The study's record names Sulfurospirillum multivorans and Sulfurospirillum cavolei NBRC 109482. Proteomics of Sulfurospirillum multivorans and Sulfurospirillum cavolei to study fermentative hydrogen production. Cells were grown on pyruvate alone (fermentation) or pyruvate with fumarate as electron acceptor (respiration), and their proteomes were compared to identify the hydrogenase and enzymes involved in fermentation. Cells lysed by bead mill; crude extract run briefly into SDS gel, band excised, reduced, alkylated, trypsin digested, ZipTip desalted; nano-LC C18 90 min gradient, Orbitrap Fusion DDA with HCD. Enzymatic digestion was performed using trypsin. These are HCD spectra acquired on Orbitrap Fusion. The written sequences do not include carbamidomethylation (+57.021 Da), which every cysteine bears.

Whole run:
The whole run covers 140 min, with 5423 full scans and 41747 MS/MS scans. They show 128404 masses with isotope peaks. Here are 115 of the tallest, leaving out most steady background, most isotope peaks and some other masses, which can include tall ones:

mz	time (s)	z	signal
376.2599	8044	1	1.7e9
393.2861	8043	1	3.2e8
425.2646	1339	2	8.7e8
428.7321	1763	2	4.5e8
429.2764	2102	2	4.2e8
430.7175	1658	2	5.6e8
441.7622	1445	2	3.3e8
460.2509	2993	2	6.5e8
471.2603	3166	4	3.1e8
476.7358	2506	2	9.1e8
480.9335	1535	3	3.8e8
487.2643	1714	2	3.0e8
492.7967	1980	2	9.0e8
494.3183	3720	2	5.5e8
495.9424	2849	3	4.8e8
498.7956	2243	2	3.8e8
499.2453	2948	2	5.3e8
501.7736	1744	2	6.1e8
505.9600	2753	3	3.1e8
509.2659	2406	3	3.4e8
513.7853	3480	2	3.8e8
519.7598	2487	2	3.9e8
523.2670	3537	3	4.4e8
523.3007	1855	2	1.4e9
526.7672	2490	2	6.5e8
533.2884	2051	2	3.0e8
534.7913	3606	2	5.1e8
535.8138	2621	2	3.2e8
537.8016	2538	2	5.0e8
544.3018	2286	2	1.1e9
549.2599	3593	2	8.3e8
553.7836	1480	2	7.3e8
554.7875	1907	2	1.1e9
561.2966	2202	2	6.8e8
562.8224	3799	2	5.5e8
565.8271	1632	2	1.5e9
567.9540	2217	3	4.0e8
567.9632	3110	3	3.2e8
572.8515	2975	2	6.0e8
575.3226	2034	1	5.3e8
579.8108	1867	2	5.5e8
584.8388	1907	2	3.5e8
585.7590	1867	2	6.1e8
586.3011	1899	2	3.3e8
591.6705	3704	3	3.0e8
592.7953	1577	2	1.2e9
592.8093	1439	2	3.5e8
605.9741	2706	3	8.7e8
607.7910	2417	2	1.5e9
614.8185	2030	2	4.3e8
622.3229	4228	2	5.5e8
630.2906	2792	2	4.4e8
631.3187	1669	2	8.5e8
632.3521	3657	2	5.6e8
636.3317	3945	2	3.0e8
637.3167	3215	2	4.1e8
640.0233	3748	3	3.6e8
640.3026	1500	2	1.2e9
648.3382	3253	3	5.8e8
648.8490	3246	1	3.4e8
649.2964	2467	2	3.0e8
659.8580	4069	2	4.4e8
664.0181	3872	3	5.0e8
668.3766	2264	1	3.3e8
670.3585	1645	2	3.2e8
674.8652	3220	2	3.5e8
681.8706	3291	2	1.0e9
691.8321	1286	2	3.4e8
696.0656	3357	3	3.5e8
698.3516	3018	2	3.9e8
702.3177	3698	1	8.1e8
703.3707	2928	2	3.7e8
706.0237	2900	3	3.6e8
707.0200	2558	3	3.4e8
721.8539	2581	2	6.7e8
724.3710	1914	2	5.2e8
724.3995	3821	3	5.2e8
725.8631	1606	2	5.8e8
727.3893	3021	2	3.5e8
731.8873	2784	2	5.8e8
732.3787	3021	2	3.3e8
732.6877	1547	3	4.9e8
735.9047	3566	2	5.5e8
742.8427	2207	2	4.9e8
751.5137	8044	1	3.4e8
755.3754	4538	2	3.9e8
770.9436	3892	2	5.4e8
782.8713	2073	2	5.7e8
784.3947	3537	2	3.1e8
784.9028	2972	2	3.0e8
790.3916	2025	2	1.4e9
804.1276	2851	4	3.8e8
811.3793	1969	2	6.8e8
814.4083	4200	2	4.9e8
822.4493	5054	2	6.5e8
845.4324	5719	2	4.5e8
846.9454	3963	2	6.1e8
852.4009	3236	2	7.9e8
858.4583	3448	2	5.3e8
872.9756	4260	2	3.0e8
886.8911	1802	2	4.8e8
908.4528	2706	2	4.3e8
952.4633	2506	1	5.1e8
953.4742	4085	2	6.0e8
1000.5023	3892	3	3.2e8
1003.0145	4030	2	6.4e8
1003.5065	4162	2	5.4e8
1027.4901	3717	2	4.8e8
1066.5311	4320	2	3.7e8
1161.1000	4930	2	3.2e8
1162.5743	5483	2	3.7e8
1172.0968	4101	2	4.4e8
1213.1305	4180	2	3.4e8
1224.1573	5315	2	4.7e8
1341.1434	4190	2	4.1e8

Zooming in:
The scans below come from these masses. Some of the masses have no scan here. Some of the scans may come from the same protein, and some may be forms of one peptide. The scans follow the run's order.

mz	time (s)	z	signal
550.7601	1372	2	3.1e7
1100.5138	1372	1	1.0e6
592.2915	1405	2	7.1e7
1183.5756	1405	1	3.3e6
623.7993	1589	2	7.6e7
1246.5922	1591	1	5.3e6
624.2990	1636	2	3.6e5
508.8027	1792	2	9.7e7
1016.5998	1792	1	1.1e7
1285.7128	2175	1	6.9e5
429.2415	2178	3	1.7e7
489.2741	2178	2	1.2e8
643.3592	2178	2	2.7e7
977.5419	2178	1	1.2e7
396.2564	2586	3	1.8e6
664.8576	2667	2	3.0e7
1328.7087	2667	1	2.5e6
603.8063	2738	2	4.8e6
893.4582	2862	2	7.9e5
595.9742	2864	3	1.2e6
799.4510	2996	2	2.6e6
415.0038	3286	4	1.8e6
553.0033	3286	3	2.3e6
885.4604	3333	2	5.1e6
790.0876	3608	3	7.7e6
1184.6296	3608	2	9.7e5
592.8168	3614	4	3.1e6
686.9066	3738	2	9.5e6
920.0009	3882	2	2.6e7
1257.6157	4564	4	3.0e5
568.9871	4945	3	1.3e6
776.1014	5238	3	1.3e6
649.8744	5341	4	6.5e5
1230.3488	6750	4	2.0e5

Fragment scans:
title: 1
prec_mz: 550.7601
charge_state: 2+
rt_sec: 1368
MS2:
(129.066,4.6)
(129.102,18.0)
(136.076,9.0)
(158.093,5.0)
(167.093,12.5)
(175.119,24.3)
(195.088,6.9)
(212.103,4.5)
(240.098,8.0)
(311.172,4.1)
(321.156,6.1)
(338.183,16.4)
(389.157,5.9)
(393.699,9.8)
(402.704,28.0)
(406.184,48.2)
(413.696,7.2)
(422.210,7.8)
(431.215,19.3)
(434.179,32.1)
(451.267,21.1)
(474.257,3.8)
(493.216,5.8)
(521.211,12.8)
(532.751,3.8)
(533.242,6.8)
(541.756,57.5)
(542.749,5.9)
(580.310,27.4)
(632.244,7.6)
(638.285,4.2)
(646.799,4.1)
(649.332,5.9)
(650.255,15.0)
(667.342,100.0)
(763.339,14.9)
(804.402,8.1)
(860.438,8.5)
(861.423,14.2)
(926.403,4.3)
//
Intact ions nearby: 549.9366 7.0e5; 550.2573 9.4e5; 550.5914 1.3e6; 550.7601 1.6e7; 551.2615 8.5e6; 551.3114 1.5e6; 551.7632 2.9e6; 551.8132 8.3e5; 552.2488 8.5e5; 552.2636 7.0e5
Labelled peaks:
mz,ion
175.119,y1
338.183,y2
451.267,y3
580.310,y4
667.342,y5
804.402,y6
402.704,y6(2+)
861.423,y7
431.215,y7(2+)
240.098,b2
434.179,b4
521.211,b5
650.255,b6
763.339,b7
926.403,b8
158.093,y1-NH3
321.156,y2-NH3
649.332,y5-H2O
393.699,y6-H2O(2+)
422.210,y7-H2O(2+)
632.244,b6-H2O
212.103,a2
406.184,a4
493.216,a5
541.756,p-H2O(2+)
167.093,GH-CO internal
195.088,GH internal
136.076,imm(Y)
Peptide call: [-17.0265]-QQGHSELYR - 99%

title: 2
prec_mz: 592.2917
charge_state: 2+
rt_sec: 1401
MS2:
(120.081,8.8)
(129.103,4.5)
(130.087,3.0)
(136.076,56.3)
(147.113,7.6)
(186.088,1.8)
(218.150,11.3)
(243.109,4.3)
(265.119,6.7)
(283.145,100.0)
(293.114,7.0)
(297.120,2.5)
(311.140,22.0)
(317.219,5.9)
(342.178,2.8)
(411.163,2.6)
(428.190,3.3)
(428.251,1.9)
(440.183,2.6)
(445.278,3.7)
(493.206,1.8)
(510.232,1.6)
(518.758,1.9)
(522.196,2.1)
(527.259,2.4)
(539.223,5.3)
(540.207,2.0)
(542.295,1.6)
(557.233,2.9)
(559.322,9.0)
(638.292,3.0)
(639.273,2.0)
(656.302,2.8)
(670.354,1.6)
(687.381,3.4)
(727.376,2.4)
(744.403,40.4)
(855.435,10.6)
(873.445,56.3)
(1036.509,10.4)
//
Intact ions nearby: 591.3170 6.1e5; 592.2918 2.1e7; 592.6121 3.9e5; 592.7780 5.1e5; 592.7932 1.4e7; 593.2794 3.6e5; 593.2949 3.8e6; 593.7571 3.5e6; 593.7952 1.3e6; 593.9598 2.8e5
Labelled peaks:
mz,ion
147.113,y1
218.150,y2
317.219,y3
445.278,y4
559.322,y5
687.381,y6
744.403,y7
873.445,y8
1036.509,y9
518.758,y9(2+)
311.140,b2
440.183,b3
129.103,y1-H2O
130.087,y1-NH3
428.251,y4-NH3
542.295,y5-NH3
670.354,y6-NH3
727.376,y7-NH3
855.435,y8-H2O
283.145,a2
186.088,GQ internal
243.109,QN internal
265.119,YE-CO internal
293.114,YE internal
342.178,NQV internal
428.190,GQNQ internal
120.081,imm(F)
136.076,imm(Y)
Peptide call: FYEGQNQVAK - 99%

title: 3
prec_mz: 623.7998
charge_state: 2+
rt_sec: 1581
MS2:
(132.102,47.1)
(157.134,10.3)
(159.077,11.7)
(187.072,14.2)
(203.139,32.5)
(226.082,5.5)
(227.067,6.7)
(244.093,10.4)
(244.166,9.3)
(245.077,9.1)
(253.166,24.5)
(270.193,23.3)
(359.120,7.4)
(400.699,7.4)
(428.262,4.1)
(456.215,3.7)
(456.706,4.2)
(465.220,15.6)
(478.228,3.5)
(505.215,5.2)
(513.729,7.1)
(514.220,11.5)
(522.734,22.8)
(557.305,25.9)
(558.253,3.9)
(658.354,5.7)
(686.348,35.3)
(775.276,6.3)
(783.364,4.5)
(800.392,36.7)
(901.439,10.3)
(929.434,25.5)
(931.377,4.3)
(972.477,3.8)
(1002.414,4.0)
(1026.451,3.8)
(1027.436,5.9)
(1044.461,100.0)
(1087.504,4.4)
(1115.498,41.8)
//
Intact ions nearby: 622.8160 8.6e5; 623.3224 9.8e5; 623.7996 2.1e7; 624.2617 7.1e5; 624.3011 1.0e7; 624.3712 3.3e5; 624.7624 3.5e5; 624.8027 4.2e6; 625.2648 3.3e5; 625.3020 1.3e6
Labelled peaks:
mz,ion
132.102,y1
203.139,y2
270.193,b2
428.262,b4
557.305,b5
686.348,b6
800.392,b7
400.699,b7(2+)
929.434,b8
465.220,b8(2+)
1044.461,b9
522.734,b9(2+)
1115.498,b10
558.253,b10(2+)
253.166,b2-NH3
783.364,b7-NH3
456.215,b8-H2O(2+)
456.706,b8-NH3(2+)
1026.451,b9-H2O
1027.436,b9-NH3
513.729,b9-H2O(2+)
514.220,b9-NH3(2+)
658.354,a6
901.439,a8
1087.504,a10
159.077,TG internal
187.072,GE internal
226.082,EN-H2O internal
227.067,ED-H2O internal
244.093,EN internal
245.077,ED internal
359.120,NED internal
Peptide call: IRTGEENEDAI - 99%

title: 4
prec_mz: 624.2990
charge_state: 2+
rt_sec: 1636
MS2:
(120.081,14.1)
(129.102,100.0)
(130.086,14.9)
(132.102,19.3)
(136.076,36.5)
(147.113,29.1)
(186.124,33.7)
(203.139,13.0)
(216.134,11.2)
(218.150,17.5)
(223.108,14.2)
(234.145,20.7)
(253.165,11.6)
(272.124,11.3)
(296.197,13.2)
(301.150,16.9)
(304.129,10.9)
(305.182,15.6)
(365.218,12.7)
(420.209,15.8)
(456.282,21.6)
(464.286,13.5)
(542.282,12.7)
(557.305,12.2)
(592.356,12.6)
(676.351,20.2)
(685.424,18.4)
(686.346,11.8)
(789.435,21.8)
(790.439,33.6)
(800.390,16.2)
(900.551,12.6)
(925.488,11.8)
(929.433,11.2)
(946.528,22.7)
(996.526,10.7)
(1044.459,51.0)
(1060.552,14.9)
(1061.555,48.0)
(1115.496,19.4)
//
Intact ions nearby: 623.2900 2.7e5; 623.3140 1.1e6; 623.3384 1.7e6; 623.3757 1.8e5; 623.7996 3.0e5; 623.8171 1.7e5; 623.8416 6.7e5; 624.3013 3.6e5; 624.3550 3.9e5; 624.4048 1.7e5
Labelled peaks:
mz,ion
132.102,y1
203.139,y2
557.305,b5
686.346,b6
800.390,b7
929.433,b8
1044.459,b9
1115.496,b10
253.165,b2-NH3
Peptide call: IRTGEENEDAI as its M+1 isotope - 99%

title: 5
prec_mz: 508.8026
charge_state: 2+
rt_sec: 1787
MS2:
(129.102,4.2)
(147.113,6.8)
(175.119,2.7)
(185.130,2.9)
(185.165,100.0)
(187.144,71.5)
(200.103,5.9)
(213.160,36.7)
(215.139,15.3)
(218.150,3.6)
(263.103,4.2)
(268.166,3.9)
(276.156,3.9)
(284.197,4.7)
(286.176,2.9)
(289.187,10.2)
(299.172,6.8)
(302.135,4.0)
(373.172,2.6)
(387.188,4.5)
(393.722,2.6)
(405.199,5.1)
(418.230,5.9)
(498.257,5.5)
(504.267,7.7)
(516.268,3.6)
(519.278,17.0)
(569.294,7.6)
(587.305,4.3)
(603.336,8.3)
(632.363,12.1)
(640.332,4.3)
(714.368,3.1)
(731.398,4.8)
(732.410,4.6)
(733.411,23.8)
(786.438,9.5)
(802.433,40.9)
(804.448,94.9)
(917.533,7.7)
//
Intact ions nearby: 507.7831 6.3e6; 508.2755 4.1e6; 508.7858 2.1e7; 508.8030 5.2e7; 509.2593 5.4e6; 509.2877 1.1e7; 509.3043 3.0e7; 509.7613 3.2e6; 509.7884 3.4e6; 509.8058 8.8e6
Labelled peaks:
mz,ion
147.113,y1
218.150,y2
289.187,y3
418.230,y4
519.278,y5
632.363,y6
733.411,y7
804.448,y8
917.533,y9
213.160,b2
284.197,b3
129.102,y1-H2O
786.438,y8-H2O
393.722,y8-H2O(2+)
185.165,a2
185.130,IA internal
187.144,TI-CO internal
215.139,TI internal
268.166,IAT-H2O internal
286.176,IAT internal
302.135,TEA internal
373.172,TEAA internal
Peptide call: VIATITEAAK - 99%

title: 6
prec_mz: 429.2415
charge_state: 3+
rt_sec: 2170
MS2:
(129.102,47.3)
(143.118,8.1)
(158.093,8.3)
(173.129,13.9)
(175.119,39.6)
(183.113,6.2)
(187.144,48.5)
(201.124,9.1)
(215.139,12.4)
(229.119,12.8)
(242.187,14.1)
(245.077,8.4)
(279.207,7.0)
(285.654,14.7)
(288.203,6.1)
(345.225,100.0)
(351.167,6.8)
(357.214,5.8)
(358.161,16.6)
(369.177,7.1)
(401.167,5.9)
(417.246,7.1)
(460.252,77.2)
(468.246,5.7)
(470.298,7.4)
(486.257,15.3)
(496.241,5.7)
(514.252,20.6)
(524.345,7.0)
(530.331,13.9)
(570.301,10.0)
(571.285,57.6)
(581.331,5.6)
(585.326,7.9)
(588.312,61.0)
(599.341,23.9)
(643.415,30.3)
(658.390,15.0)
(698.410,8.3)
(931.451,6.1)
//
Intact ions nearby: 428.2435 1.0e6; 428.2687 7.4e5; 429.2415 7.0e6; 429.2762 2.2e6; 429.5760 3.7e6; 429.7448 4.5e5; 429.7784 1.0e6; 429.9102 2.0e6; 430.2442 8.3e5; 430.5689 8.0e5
Labelled peaks:
mz,ion
175.119,y1
288.203,y2
345.225,y3
460.252,y4
588.312,y5
931.451,y8
242.187,b2
470.298,b4
599.341,b5
698.410,b6
158.093,y1-NH3
570.301,y5-H2O
571.285,y5-NH3
285.654,y5-H2O(2+)
514.252,y9-NH3(2+)
581.331,b5-H2O
201.124,ID-CO internal
229.119,ID internal
245.077,DE internal
357.214,KID internal
358.161,IDE internal
486.257,KIDE internal
Peptide call: IKIDEVQDGIR - 99%

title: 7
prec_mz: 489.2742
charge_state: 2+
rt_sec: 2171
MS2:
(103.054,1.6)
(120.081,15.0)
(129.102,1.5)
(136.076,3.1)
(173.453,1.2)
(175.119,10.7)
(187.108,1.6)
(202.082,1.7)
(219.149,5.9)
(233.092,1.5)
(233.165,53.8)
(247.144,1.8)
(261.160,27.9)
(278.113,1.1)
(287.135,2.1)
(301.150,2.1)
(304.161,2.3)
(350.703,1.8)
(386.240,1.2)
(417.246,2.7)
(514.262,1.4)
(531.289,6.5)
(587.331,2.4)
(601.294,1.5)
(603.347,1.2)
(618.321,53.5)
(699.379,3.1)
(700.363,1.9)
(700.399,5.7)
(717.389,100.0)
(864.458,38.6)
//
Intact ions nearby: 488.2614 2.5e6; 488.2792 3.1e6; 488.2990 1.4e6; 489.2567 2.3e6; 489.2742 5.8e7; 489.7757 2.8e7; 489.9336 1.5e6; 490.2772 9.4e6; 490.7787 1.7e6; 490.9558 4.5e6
Labelled peaks:
mz,ion
175.119,y1
304.161,y2
417.246,y3
531.289,y4
618.321,y5
717.389,y6
864.458,y7
261.160,b2
287.135,y2-NH3
514.262,y4-NH3
601.294,y5-NH3
301.150,y5-NH3(2+)
699.379,y6-H2O
700.363,y6-NH3
233.165,a2
187.108,VS internal
202.082,SN internal
219.149,FV-CO internal
247.144,FV internal
120.081,imm(F)
Peptide call: IFVSNIER - 99%

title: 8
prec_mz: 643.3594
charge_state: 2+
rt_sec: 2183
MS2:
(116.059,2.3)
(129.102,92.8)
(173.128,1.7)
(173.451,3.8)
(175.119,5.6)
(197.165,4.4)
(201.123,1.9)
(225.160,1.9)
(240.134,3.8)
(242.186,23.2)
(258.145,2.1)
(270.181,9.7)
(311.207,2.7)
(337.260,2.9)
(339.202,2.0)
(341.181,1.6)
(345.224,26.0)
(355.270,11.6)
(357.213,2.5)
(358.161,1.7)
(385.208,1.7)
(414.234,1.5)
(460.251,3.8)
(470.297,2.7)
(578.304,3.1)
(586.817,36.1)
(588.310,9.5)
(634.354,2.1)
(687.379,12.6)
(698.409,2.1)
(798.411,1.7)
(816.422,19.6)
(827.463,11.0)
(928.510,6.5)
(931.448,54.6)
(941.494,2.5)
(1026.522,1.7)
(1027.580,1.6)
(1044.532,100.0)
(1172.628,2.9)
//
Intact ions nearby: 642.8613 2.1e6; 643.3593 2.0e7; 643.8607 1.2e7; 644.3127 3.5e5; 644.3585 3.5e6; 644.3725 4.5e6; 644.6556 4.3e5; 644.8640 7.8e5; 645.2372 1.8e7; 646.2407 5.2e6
The same neutral mass as scan 6, at another charge and at about the same time. Recurring here: that scan's b2, b4, b6, y1, y3, y4, y5 and y8.
Labelled peaks:
mz,ion
175.119,y1
345.224,y3
460.251,y4
588.310,y5
687.379,y6
816.422,y7
931.448,y8
1044.532,y9
1172.628,y10
586.817,y10(2+)
242.186,b2
355.270,b3
470.297,b4
698.409,b6
941.494,b8
798.411,y7-H2O
1026.522,y9-H2O
578.304,y10-NH3(2+)
225.160,b2-NH3
337.260,b3-H2O
634.354,p-H2O(2+)
357.213,KID internal
358.161,IDE internal
Peptide call: IKIDEVQDGIR - 99%

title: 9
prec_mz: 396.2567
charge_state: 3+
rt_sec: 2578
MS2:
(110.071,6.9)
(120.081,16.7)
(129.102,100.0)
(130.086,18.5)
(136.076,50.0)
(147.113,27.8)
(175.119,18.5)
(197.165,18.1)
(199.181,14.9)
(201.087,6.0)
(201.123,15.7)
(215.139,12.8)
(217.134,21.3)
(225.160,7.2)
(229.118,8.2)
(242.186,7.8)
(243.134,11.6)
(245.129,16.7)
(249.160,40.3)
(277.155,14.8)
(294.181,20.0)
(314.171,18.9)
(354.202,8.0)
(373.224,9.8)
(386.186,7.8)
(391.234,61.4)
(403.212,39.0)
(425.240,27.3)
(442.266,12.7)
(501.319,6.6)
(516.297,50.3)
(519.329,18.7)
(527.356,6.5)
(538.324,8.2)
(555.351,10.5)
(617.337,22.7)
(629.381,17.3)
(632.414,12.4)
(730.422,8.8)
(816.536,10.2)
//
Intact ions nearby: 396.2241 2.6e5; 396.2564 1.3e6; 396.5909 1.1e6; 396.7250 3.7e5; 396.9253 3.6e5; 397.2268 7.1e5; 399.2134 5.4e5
Labelled peaks:
mz,ion
147.113,y1
294.181,y2
391.234,y3
519.329,y4
632.414,y5
816.536,y7
242.186,b2
442.266,b4
555.351,b5
129.102,y1-H2O
130.086,y1-NH3
277.155,y2-NH3
373.224,y3-H2O
501.319,y4-H2O
225.160,b2-NH3
354.202,b3-NH3
425.240,b4-NH3
538.324,b5-NH3
527.356,a5
314.171,IEA internal
120.081,imm(F)
Peptide call: KIEAIIKPFK - 99%

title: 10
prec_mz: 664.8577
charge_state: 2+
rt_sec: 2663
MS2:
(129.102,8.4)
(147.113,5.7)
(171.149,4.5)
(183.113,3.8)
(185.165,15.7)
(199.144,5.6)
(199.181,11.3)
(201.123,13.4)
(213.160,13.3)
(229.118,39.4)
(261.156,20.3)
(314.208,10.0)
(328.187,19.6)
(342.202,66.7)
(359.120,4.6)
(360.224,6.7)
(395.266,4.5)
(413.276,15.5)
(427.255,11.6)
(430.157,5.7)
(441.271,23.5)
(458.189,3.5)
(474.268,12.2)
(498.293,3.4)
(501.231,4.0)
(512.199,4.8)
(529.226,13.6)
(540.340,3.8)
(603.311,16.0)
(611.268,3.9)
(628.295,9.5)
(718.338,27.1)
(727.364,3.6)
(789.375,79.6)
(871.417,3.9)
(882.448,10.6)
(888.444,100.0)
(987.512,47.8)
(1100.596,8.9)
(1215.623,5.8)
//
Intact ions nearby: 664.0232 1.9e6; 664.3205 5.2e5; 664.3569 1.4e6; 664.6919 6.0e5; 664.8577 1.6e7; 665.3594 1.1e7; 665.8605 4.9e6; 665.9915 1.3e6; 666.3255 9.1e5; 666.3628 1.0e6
Labelled peaks:
mz,ion
147.113,y1
261.156,y2
360.224,y3
474.268,y4
603.311,y5
718.338,y6
789.375,y7
888.444,y8
987.512,y9
1100.596,y10
1215.623,y11
229.118,b2
342.202,b3
441.271,b4
540.340,b5
129.102,y1-H2O
871.417,y8-NH3
201.123,a2
314.208,a3
413.276,a4
171.149,VV-CO internal
185.165,IV-CO internal
199.144,VV internal
213.160,IV internal
328.187,DIV internal
359.120,DEN internal
427.255,DIVV internal
430.157,ADEN internal
458.189,DENV internal
Peptide call: LDIVVADENVNK - 99%

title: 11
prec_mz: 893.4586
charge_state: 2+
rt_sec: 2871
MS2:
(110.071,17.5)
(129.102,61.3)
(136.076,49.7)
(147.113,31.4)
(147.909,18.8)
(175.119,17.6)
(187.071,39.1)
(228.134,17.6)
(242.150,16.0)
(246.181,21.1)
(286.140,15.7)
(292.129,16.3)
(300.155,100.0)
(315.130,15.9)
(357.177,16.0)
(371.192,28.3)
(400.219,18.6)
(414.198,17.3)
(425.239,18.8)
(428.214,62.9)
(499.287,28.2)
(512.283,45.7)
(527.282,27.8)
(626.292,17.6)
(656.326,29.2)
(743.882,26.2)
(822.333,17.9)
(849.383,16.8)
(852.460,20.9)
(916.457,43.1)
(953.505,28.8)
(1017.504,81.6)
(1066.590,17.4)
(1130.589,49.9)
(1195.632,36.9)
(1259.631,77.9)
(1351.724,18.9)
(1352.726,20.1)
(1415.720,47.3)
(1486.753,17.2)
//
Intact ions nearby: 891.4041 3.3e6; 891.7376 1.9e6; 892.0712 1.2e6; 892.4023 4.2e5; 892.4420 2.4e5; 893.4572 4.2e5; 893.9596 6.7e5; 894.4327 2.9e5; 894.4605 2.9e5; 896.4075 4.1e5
Labelled peaks:
mz,ion
147.113,y1
246.181,y2
512.283,y4
916.457,y8
1017.504,y9
1130.589,y10
1259.631,y11
1415.720,y13
1486.753,y14
743.882,y14(2+)
187.071,b2
300.155,b3
371.192,b4
428.214,b5
527.282,b6
656.326,b7
129.102,y1-H2O
852.460,y8-CH4SO
953.505,y9-CH4SO
1066.590,y10-CH4SO
1195.632,y11-CH4SO
1351.724,y13-CH4SO
400.219,a5
499.287,a6
228.134,AGV internal
242.150,LAG internal
286.140,GVE internal
357.177,AGVE internal
110.071,imm(H)
1352.726,y13-CH4SO+i
Peptide call: DALAGVEITGM[+15.9949]TVHEVK - 99%

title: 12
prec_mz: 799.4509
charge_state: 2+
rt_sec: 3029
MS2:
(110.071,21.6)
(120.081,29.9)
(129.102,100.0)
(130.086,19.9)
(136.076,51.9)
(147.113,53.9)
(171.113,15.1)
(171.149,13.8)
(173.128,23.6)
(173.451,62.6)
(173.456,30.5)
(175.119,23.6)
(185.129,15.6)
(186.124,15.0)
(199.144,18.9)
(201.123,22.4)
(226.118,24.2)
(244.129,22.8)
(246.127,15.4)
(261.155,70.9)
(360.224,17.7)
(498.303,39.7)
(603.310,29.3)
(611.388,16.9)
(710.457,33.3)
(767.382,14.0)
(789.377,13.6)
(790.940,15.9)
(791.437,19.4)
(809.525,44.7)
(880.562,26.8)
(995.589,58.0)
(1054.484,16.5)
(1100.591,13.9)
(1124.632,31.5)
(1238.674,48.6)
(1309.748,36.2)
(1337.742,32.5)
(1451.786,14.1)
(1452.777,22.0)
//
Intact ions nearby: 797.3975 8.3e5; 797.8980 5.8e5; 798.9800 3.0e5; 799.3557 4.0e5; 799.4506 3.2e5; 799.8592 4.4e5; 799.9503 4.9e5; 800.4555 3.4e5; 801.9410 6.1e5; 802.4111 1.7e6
Relative to scan 10, this peptide measures about 269.19 Da heavier. The peaks in common include scan 10's y1, y2, y3, y5, y7 and y10. Shifted by that mass: scan 10's b2 to 498.303 (b4 here), b3 to 611.388 (b5 here), b4 to 710.457 (b6 here), b5 to 809.525 (b7 here).
Labelled peaks:
mz,ion
147.113,y1
261.155,y2
360.224,y3
603.310,y5
789.377,y7
1100.591,y10
498.303,b4
611.388,b5
710.457,b6
809.525,b7
880.562,b8
995.589,b9
1124.632,b10
1238.674,b11
1337.742,b12
1451.786,b13
129.102,y1-H2O
130.086,y1-NH3
244.129,y2-NH3
1309.748,a12
790.940,p-NH3(2+)
171.113,VA internal
171.149,VV-CO internal
199.144,VV internal
791.437,p-NH3(2+)+i
1452.777,b13+i
Peptide call: IRLDIVVADENVNK - 99%

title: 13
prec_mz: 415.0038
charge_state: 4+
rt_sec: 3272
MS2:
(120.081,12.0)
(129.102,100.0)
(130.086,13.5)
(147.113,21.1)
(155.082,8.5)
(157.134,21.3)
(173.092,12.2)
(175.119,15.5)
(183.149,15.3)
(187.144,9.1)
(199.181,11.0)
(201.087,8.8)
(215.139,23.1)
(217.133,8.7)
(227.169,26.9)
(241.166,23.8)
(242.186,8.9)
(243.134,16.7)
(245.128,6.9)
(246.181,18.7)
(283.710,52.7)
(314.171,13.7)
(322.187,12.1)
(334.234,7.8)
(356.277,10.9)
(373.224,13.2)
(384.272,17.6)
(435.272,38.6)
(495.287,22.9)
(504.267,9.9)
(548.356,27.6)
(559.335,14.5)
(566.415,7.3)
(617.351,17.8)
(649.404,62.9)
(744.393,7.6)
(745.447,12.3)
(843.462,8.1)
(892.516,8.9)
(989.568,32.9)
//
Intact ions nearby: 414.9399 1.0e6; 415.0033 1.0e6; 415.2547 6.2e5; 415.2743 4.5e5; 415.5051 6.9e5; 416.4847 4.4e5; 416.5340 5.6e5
Labelled peaks:
mz,ion
147.113,y1
246.181,y2
504.267,y4
617.351,y5
745.447,y6
373.224,y6(2+)
892.516,y7
989.568,y8
495.287,y8(2+)
559.335,y9(2+)
243.134,b2
314.171,b3
129.102,y1-H2O
130.086,y1-NH3
215.139,a2
744.393,PFKLEE internal
120.081,imm(F)
Peptide call: IEAIIKPFKLEEVK - 99%

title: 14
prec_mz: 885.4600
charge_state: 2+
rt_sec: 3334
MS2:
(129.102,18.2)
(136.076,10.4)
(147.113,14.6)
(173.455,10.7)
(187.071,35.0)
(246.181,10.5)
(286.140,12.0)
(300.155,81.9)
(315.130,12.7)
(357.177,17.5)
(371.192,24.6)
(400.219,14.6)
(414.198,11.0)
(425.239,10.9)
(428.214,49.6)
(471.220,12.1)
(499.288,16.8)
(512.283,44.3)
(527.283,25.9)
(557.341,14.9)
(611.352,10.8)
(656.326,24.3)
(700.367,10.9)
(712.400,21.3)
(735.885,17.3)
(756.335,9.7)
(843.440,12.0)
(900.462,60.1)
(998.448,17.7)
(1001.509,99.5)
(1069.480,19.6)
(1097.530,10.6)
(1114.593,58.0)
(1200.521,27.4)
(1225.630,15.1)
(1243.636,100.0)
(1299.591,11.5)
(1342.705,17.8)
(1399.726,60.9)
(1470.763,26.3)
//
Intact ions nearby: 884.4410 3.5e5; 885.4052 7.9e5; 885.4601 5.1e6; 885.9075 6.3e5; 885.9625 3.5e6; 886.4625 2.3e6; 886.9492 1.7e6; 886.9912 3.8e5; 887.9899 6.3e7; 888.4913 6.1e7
Against scan 11, the neutral mass is about 16.00 Da lighter. Shared peaks include that scan's b3, b4, b5, b6, b7, y1, y2 and y4. Shifted by that mass: scan 11's y8 to 900.462, y9 to 1001.509, y10 to 1114.593, y11 to 1243.636, y13 to 1399.726.
Labelled peaks:
mz,ion
147.113,y1
246.181,y2
512.283,y4
611.352,y5
712.400,y6
843.440,y7
900.462,y8
1001.509,y9
1114.593,y10
1243.636,y11
1342.705,y12
1399.726,y13
700.367,y13(2+)
1470.763,y14
735.885,y14(2+)
187.071,b2
300.155,b3
371.192,b4
428.214,b5
527.283,b6
656.326,b7
129.102,y1-H2O
1225.630,y11-H2O
400.219,a5
499.288,a6
357.177,AGVE internal
Peptide call: DALAGVEITGMTVHEVK - 99%
Likely also present: DGLGGAVMASDSFTEANK/2 at m/z 885.40, with b3 286.140, b6 471.220, y9 998.448, y10 1069.480, y11 1200.521, y12 1299.591

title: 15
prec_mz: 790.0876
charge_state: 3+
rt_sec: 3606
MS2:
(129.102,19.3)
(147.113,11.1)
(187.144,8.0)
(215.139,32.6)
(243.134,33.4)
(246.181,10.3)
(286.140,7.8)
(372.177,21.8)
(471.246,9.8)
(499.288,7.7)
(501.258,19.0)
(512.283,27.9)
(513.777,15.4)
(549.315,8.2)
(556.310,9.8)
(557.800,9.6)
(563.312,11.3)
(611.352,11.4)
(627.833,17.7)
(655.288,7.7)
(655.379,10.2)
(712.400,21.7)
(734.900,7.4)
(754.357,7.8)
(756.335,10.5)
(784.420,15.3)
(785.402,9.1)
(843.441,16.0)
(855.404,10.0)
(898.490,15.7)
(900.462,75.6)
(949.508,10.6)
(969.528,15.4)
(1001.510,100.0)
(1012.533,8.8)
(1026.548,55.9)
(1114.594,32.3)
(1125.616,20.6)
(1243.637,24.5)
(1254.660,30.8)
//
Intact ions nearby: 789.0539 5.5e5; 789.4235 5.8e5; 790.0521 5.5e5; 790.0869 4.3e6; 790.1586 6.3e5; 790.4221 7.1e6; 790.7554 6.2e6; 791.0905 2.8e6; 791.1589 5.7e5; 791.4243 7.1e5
Compared with scan 14, this peptide measures about 598.34 Da heavier. Shared peaks include scan 14's y4, y5, y6, y7, y8, y9, y10 and y11. Moved by the same mass: that scan's b2 to 785.402 (b7 here), b3 to 898.490 (b8 here), b4 to 969.528 (b9 here), b5 to 1026.548 (b10 here), b6 to 1125.616 (b11 here).
Labelled peaks:
mz,ion
147.113,y1
246.181,y2
512.283,y4
611.352,y5
712.400,y6
843.441,y7
900.462,y8
1001.510,y9
501.258,y9(2+)
1114.594,y10
557.800,y10(2+)
1243.637,y11
949.508,y18(2+)
243.134,b2
372.177,b3
471.246,b4
785.402,b7
898.490,b8
969.528,b9
1026.548,b10
513.777,b10(2+)
1125.616,b11
563.312,b11(2+)
1254.660,b12
627.833,b12(2+)
734.900,b14(2+)
129.102,y1-H2O
215.139,a2
286.140,GVE internal
Peptide call: LEEVKDALAGVEITGMTVHEVK - 99%

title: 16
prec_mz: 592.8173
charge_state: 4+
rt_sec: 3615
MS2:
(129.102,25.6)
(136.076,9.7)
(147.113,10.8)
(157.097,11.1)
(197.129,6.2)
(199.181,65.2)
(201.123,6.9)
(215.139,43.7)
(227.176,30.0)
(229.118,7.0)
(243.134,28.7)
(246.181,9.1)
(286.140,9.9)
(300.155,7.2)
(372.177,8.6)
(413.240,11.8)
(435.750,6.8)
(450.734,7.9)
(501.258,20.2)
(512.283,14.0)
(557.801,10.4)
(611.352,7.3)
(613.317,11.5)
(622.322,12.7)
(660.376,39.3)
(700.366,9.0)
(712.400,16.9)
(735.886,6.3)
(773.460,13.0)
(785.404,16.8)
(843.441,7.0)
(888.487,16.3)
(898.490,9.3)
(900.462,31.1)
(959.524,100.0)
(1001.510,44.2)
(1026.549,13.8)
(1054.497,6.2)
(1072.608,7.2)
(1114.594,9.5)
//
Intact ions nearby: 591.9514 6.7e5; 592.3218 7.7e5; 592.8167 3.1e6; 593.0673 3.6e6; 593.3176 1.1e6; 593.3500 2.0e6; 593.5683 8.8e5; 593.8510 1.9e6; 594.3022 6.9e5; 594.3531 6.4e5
Same neutral mass as scan 15, at another charge and at about the same time. The peaks in common include scan 15's y5, y6, y7, y8, y9, y9(2+), y10 and y10(2+).
Labelled peaks:
mz,ion
147.113,y1
246.181,y2
512.283,y4
611.352,y5
712.400,y6
843.441,y7
900.462,y8
450.734,y8(2+)
1001.510,y9
501.258,y9(2+)
1114.594,y10
557.801,y10(2+)
622.322,y11(2+)
700.366,y13(2+)
735.886,y14(2+)
243.134,b2
372.177,b3
785.404,b7
898.490,b8
1026.549,b10
129.102,y1-H2O
613.317,y11-H2O(2+)
215.139,a2
157.097,GV internal
201.123,TV internal
229.118,EV internal
286.140,GVE internal
300.155,DAL internal
Peptide call: LEEVKDALAGVEITGMTVHEVK - 99%
Likely also present: IIADIPALMTK/2 at m/z 593.35, with b2 227.176, b4 413.240, y6 660.376, y7 773.460, y8 888.487, y9 959.524, y10 1072.608

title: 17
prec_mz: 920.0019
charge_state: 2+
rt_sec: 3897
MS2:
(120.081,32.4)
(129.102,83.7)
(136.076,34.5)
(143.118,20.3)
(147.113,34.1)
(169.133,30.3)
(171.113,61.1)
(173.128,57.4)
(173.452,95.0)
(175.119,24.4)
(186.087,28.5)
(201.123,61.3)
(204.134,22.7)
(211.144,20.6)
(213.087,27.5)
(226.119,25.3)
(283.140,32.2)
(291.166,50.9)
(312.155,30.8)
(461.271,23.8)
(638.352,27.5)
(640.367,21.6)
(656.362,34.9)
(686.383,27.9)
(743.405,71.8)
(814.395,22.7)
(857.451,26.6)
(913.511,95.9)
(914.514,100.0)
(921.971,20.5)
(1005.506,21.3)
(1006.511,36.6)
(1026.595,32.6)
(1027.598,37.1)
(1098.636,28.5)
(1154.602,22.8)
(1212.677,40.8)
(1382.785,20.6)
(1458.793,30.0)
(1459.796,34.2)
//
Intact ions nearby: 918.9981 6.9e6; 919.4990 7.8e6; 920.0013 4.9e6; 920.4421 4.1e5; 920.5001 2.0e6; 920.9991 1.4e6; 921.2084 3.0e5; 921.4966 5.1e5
Labelled peaks: -
Peptide call: no reliable match

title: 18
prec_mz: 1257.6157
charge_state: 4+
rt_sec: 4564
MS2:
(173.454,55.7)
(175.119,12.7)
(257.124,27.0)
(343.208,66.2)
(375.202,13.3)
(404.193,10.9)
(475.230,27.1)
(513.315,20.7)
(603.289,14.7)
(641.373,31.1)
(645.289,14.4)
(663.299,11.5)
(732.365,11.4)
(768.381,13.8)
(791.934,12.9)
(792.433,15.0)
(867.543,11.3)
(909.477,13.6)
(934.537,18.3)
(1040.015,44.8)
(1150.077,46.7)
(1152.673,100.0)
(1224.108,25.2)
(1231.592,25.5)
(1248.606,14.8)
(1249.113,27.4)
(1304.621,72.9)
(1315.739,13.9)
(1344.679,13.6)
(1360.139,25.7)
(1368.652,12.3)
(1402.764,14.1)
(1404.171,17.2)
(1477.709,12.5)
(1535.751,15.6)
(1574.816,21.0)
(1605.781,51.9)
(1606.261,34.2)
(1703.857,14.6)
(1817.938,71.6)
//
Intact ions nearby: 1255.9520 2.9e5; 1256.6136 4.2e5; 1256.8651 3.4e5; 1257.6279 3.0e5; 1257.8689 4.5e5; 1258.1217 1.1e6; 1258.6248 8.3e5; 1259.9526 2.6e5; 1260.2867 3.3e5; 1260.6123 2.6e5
Labelled peaks: -
Peptide call: unassigned

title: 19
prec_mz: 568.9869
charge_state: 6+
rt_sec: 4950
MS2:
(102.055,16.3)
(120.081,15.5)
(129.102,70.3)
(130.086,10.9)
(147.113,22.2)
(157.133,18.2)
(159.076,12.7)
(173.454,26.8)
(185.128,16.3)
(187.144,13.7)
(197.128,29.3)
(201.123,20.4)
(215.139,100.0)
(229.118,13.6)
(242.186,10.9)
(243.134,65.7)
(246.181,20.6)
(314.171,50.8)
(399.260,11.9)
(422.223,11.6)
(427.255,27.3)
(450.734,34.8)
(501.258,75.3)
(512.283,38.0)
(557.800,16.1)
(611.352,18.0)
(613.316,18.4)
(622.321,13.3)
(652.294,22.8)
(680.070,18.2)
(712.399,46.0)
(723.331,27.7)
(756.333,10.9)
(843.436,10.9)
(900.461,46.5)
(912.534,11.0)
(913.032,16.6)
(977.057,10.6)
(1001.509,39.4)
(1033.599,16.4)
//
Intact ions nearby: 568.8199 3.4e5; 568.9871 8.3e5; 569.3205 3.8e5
Labelled peaks:
mz,ion
147.113,y1
246.181,y2
512.283,y4
611.352,y5
712.399,y6
843.436,y7
422.223,y7(2+)
900.461,y8
450.734,y8(2+)
1001.509,y9
501.258,y9(2+)
557.800,y10(2+)
622.321,y11(2+)
243.134,b2
314.171,b3
427.255,b4
913.032,b16(2+)
1033.599,b19(2+)
129.102,y1-H2O
130.086,y1-NH3
613.316,y11-H2O(2+)
215.139,a2
399.260,a4
157.133,AI-CO internal
159.076,TG internal
185.128,AI internal
201.123,TV internal
229.118,EV internal
242.186,IK internal
102.055,imm(E)
120.081,imm(F)
Peptide call: IEAIIKPFKLEEVKDALAGVEITGMTVHEVK as its M+1 isotope - 99%

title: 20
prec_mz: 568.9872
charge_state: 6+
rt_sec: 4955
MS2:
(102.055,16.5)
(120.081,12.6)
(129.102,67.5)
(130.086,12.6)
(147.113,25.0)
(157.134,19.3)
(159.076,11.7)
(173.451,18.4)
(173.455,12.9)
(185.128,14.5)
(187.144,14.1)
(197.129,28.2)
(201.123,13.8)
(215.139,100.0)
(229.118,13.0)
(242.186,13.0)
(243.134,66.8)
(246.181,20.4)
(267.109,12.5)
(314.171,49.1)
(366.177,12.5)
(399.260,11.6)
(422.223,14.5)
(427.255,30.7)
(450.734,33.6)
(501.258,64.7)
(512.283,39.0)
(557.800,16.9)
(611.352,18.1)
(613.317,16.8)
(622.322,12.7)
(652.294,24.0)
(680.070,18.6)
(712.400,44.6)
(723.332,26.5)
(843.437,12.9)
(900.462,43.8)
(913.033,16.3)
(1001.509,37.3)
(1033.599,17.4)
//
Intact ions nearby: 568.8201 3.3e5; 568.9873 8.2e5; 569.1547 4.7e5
Labelled peaks:
mz,ion
147.113,y1
246.181,y2
512.283,y4
611.352,y5
712.400,y6
843.437,y7
422.223,y7(2+)
900.462,y8
450.734,y8(2+)
1001.509,y9
501.258,y9(2+)
557.800,y10(2+)
622.322,y11(2+)
243.134,b2
314.171,b3
427.255,b4
913.033,b16(2+)
1033.599,b19(2+)
129.102,y1-H2O
130.086,y1-NH3
613.317,y11-H2O(2+)
215.139,a2
399.260,a4
157.134,AI-CO internal
159.076,TG internal
185.128,AI internal
201.123,TV internal
229.118,EV internal
242.186,IK internal
267.109,HE internal
366.177,VHE internal
102.055,imm(E)
120.081,imm(F)
Peptide call: IEAIIKPFKLEEVKDALAGVEITGMTVHEVK as its M+1 isotope - 99%

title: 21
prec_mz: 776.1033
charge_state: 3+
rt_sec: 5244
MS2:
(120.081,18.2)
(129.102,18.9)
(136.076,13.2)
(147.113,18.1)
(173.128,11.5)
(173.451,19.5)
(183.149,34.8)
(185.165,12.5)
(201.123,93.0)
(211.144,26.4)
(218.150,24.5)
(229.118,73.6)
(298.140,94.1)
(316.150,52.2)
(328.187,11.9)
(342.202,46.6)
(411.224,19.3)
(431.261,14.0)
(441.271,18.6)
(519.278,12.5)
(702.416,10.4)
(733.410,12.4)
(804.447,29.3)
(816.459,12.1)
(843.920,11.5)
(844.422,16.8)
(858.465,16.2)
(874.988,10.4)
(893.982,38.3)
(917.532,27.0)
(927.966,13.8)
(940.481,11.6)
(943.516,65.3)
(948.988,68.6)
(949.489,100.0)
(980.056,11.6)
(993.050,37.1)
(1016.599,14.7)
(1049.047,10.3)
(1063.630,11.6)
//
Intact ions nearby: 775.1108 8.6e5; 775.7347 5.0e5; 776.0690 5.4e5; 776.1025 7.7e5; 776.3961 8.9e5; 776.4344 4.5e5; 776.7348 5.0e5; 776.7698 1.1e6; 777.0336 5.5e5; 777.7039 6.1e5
Against scan 10, this peptide measures about 997.59 Da heavier. Recurring here: scan 10's b2, b3, b4 and y1.
Labelled peaks:
mz,ion
147.113,y1
218.150,y2
519.278,y5
733.410,y7
804.447,y8
917.532,y9
1016.599,y10
858.465,y16(2+)
893.982,y17(2+)
943.516,y18(2+)
993.050,y19(2+)
229.118,b2
342.202,b3
441.271,b4
129.102,y1-H2O
201.123,a2
328.187,DIV internal
Peptide call: LDIVVADENVNKVIATITEAAK - 99%

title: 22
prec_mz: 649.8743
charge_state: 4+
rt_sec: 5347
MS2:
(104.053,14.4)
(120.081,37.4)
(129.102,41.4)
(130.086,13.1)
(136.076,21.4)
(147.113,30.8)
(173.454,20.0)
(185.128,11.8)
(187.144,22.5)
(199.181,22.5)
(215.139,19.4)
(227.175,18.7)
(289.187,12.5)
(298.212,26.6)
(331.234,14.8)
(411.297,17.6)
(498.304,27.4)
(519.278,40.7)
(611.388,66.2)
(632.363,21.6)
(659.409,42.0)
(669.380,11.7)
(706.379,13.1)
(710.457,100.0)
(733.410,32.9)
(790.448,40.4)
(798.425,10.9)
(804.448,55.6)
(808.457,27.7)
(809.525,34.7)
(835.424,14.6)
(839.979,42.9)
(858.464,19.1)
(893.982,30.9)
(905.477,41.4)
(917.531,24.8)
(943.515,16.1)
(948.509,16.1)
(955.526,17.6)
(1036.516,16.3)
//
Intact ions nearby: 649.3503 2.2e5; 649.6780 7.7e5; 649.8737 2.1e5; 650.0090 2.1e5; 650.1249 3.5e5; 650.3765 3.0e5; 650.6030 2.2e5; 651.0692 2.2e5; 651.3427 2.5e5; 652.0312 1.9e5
Labelled peaks:
mz,ion
147.113,y1
289.187,y3
519.278,y5
632.363,y6
733.410,y7
804.448,y8
917.531,y9
858.464,y16(2+)
893.982,y17(2+)
943.515,y18(2+)
498.304,b4
611.388,b5
710.457,b6
809.525,b7
669.380,b12(2+)
790.448,b14(2+)
839.979,b15(2+)
129.102,y1-H2O
130.086,y1-NH3
185.128,IA internal
187.144,TI-CO internal
215.139,TI internal
Peptide call: IRLDIVVADENVNKVIATITEAAK as its M+1 isotope - 99%

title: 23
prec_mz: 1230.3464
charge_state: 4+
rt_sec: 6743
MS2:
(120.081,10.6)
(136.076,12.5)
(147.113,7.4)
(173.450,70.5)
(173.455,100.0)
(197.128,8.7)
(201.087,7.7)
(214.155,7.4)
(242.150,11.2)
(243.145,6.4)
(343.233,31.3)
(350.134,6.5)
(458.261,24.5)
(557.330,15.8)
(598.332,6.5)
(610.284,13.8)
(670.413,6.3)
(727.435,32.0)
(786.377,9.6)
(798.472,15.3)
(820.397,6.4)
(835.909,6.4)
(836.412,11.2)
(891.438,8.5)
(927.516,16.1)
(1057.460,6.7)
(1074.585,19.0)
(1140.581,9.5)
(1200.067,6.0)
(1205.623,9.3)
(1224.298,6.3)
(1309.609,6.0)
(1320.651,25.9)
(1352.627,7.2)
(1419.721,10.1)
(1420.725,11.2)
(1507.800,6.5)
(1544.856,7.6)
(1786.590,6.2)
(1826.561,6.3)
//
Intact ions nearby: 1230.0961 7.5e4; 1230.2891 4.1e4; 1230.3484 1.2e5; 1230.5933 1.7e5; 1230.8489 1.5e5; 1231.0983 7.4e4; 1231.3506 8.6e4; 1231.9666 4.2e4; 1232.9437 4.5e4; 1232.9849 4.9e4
Labelled peaks: -
Peptide call: unknown

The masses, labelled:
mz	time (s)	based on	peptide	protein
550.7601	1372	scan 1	[-17.0265]-QQGHSELYR	Nitrogen regulatory protein P-II (A0AA86AJ22)
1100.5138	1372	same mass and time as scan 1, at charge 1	[-17.0265]-QQGHSELYR	Nitrogen regulatory protein P-II (A0AA86AJ22)
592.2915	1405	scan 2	FYEGQNQVAK	Sodium-dependent tyrosine transporter (A0AA86E0L7)
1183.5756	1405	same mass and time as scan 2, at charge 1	FYEGQNQVAK	Sodium-dependent tyrosine transporter (A0AA86E0L7)
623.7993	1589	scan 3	IRTGEENEDAI	Nitrogen regulatory protein P-II (A0AA86AJ22)
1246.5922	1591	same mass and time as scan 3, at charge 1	IRTGEENEDAI	Nitrogen regulatory protein P-II (A0AA86AJ22)
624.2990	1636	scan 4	IRTGEENEDAI as its M+1 isotope	Nitrogen regulatory protein P-II (A0AA86AJ22)
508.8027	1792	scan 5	VIATITEAAK	Nitrogen regulatory protein P-II (A0AA86AJ22)
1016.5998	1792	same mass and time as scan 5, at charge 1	VIATITEAAK	Nitrogen regulatory protein P-II (A0AA86AJ22)
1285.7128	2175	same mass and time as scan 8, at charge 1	IKIDEVQDGIR	Sodium-dependent tyrosine transporter (A0AA86E0L7)
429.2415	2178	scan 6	IKIDEVQDGIR	Sodium-dependent tyrosine transporter (A0AA86E0L7)
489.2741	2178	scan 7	IFVSNIER	Nitrogen regulatory protein P-II (A0AA86AJ22)
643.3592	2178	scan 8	IKIDEVQDGIR	Sodium-dependent tyrosine transporter (A0AA86E0L7)
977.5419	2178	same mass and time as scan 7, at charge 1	IFVSNIER	Nitrogen regulatory protein P-II (A0AA86AJ22)
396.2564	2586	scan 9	KIEAIIKPFK	Nitrogen regulatory protein P-II (A0AA86AJ22)
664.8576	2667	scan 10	LDIVVADENVNK	Nitrogen regulatory protein P-II (A0AA86AJ22)
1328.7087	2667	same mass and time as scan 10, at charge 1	LDIVVADENVNK	Nitrogen regulatory protein P-II (A0AA86AJ22)
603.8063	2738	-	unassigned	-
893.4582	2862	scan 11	DALAGVEITGM[+15.9949]TVHEVK	Nitrogen regulatory protein P-II (A0AA86AJ22)
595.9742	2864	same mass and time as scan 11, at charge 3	DALAGVEITGM[+15.9949]TVHEVK	Nitrogen regulatory protein P-II (A0AA86AJ22)
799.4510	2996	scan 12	IRLDIVVADENVNK	Nitrogen regulatory protein P-II (A0AA86AJ22)
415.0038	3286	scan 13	IEAIIKPFKLEEVK	Nitrogen regulatory protein P-II (A0AA86AJ22)
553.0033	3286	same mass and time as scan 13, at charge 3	IEAIIKPFKLEEVK	Nitrogen regulatory protein P-II (A0AA86AJ22)
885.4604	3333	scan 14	DALAGVEITGMTVHEVK	Nitrogen regulatory protein P-II (A0AA86AJ22)
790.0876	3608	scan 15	LEEVKDALAGVEITGMTVHEVK	Nitrogen regulatory protein P-II (A0AA86AJ22)
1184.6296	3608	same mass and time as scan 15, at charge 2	LEEVKDALAGVEITGMTVHEVK	Nitrogen regulatory protein P-II (A0AA86AJ22)
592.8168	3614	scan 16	LEEVKDALAGVEITGMTVHEVK	Nitrogen regulatory protein P-II (A0AA86AJ22)
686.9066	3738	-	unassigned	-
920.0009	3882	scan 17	unassigned	-
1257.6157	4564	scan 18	unassigned	-
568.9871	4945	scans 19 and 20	IEAIIKPFKLEEVKDALAGVEITGMTVHEVK as its M+1 isotope	Nitrogen regulatory protein P-II (A0AA86AJ22)
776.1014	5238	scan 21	LDIVVADENVNKVIATITEAAK	Nitrogen regulatory protein P-II (A0AA86AJ22)
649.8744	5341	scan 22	IRLDIVVADENVNKVIATITEAAK as its M+1 isotope	Nitrogen regulatory protein P-II (A0AA86AJ22)
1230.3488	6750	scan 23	unassigned	-

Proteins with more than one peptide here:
- Scans 1, 3, 4, 5, 7, 9, 10, 11, 12, 13, 14, 15, 16, 19, 20, 21 and 22: 13 peptides of Nitrogen regulatory protein P-II (SMUL_0172, A0AA86AJ22). These scans cover residues 3-34, 39-47, 59-82, 91-98 and 102-112 of its 112 residues.
- Scans 2, 6 and 8: 2 peptides of Sodium-dependent tyrosine transporter (SMUL_2858, A0AA86E0L7). These scans cover residues 19-29 and 32-41 of its 62 residues.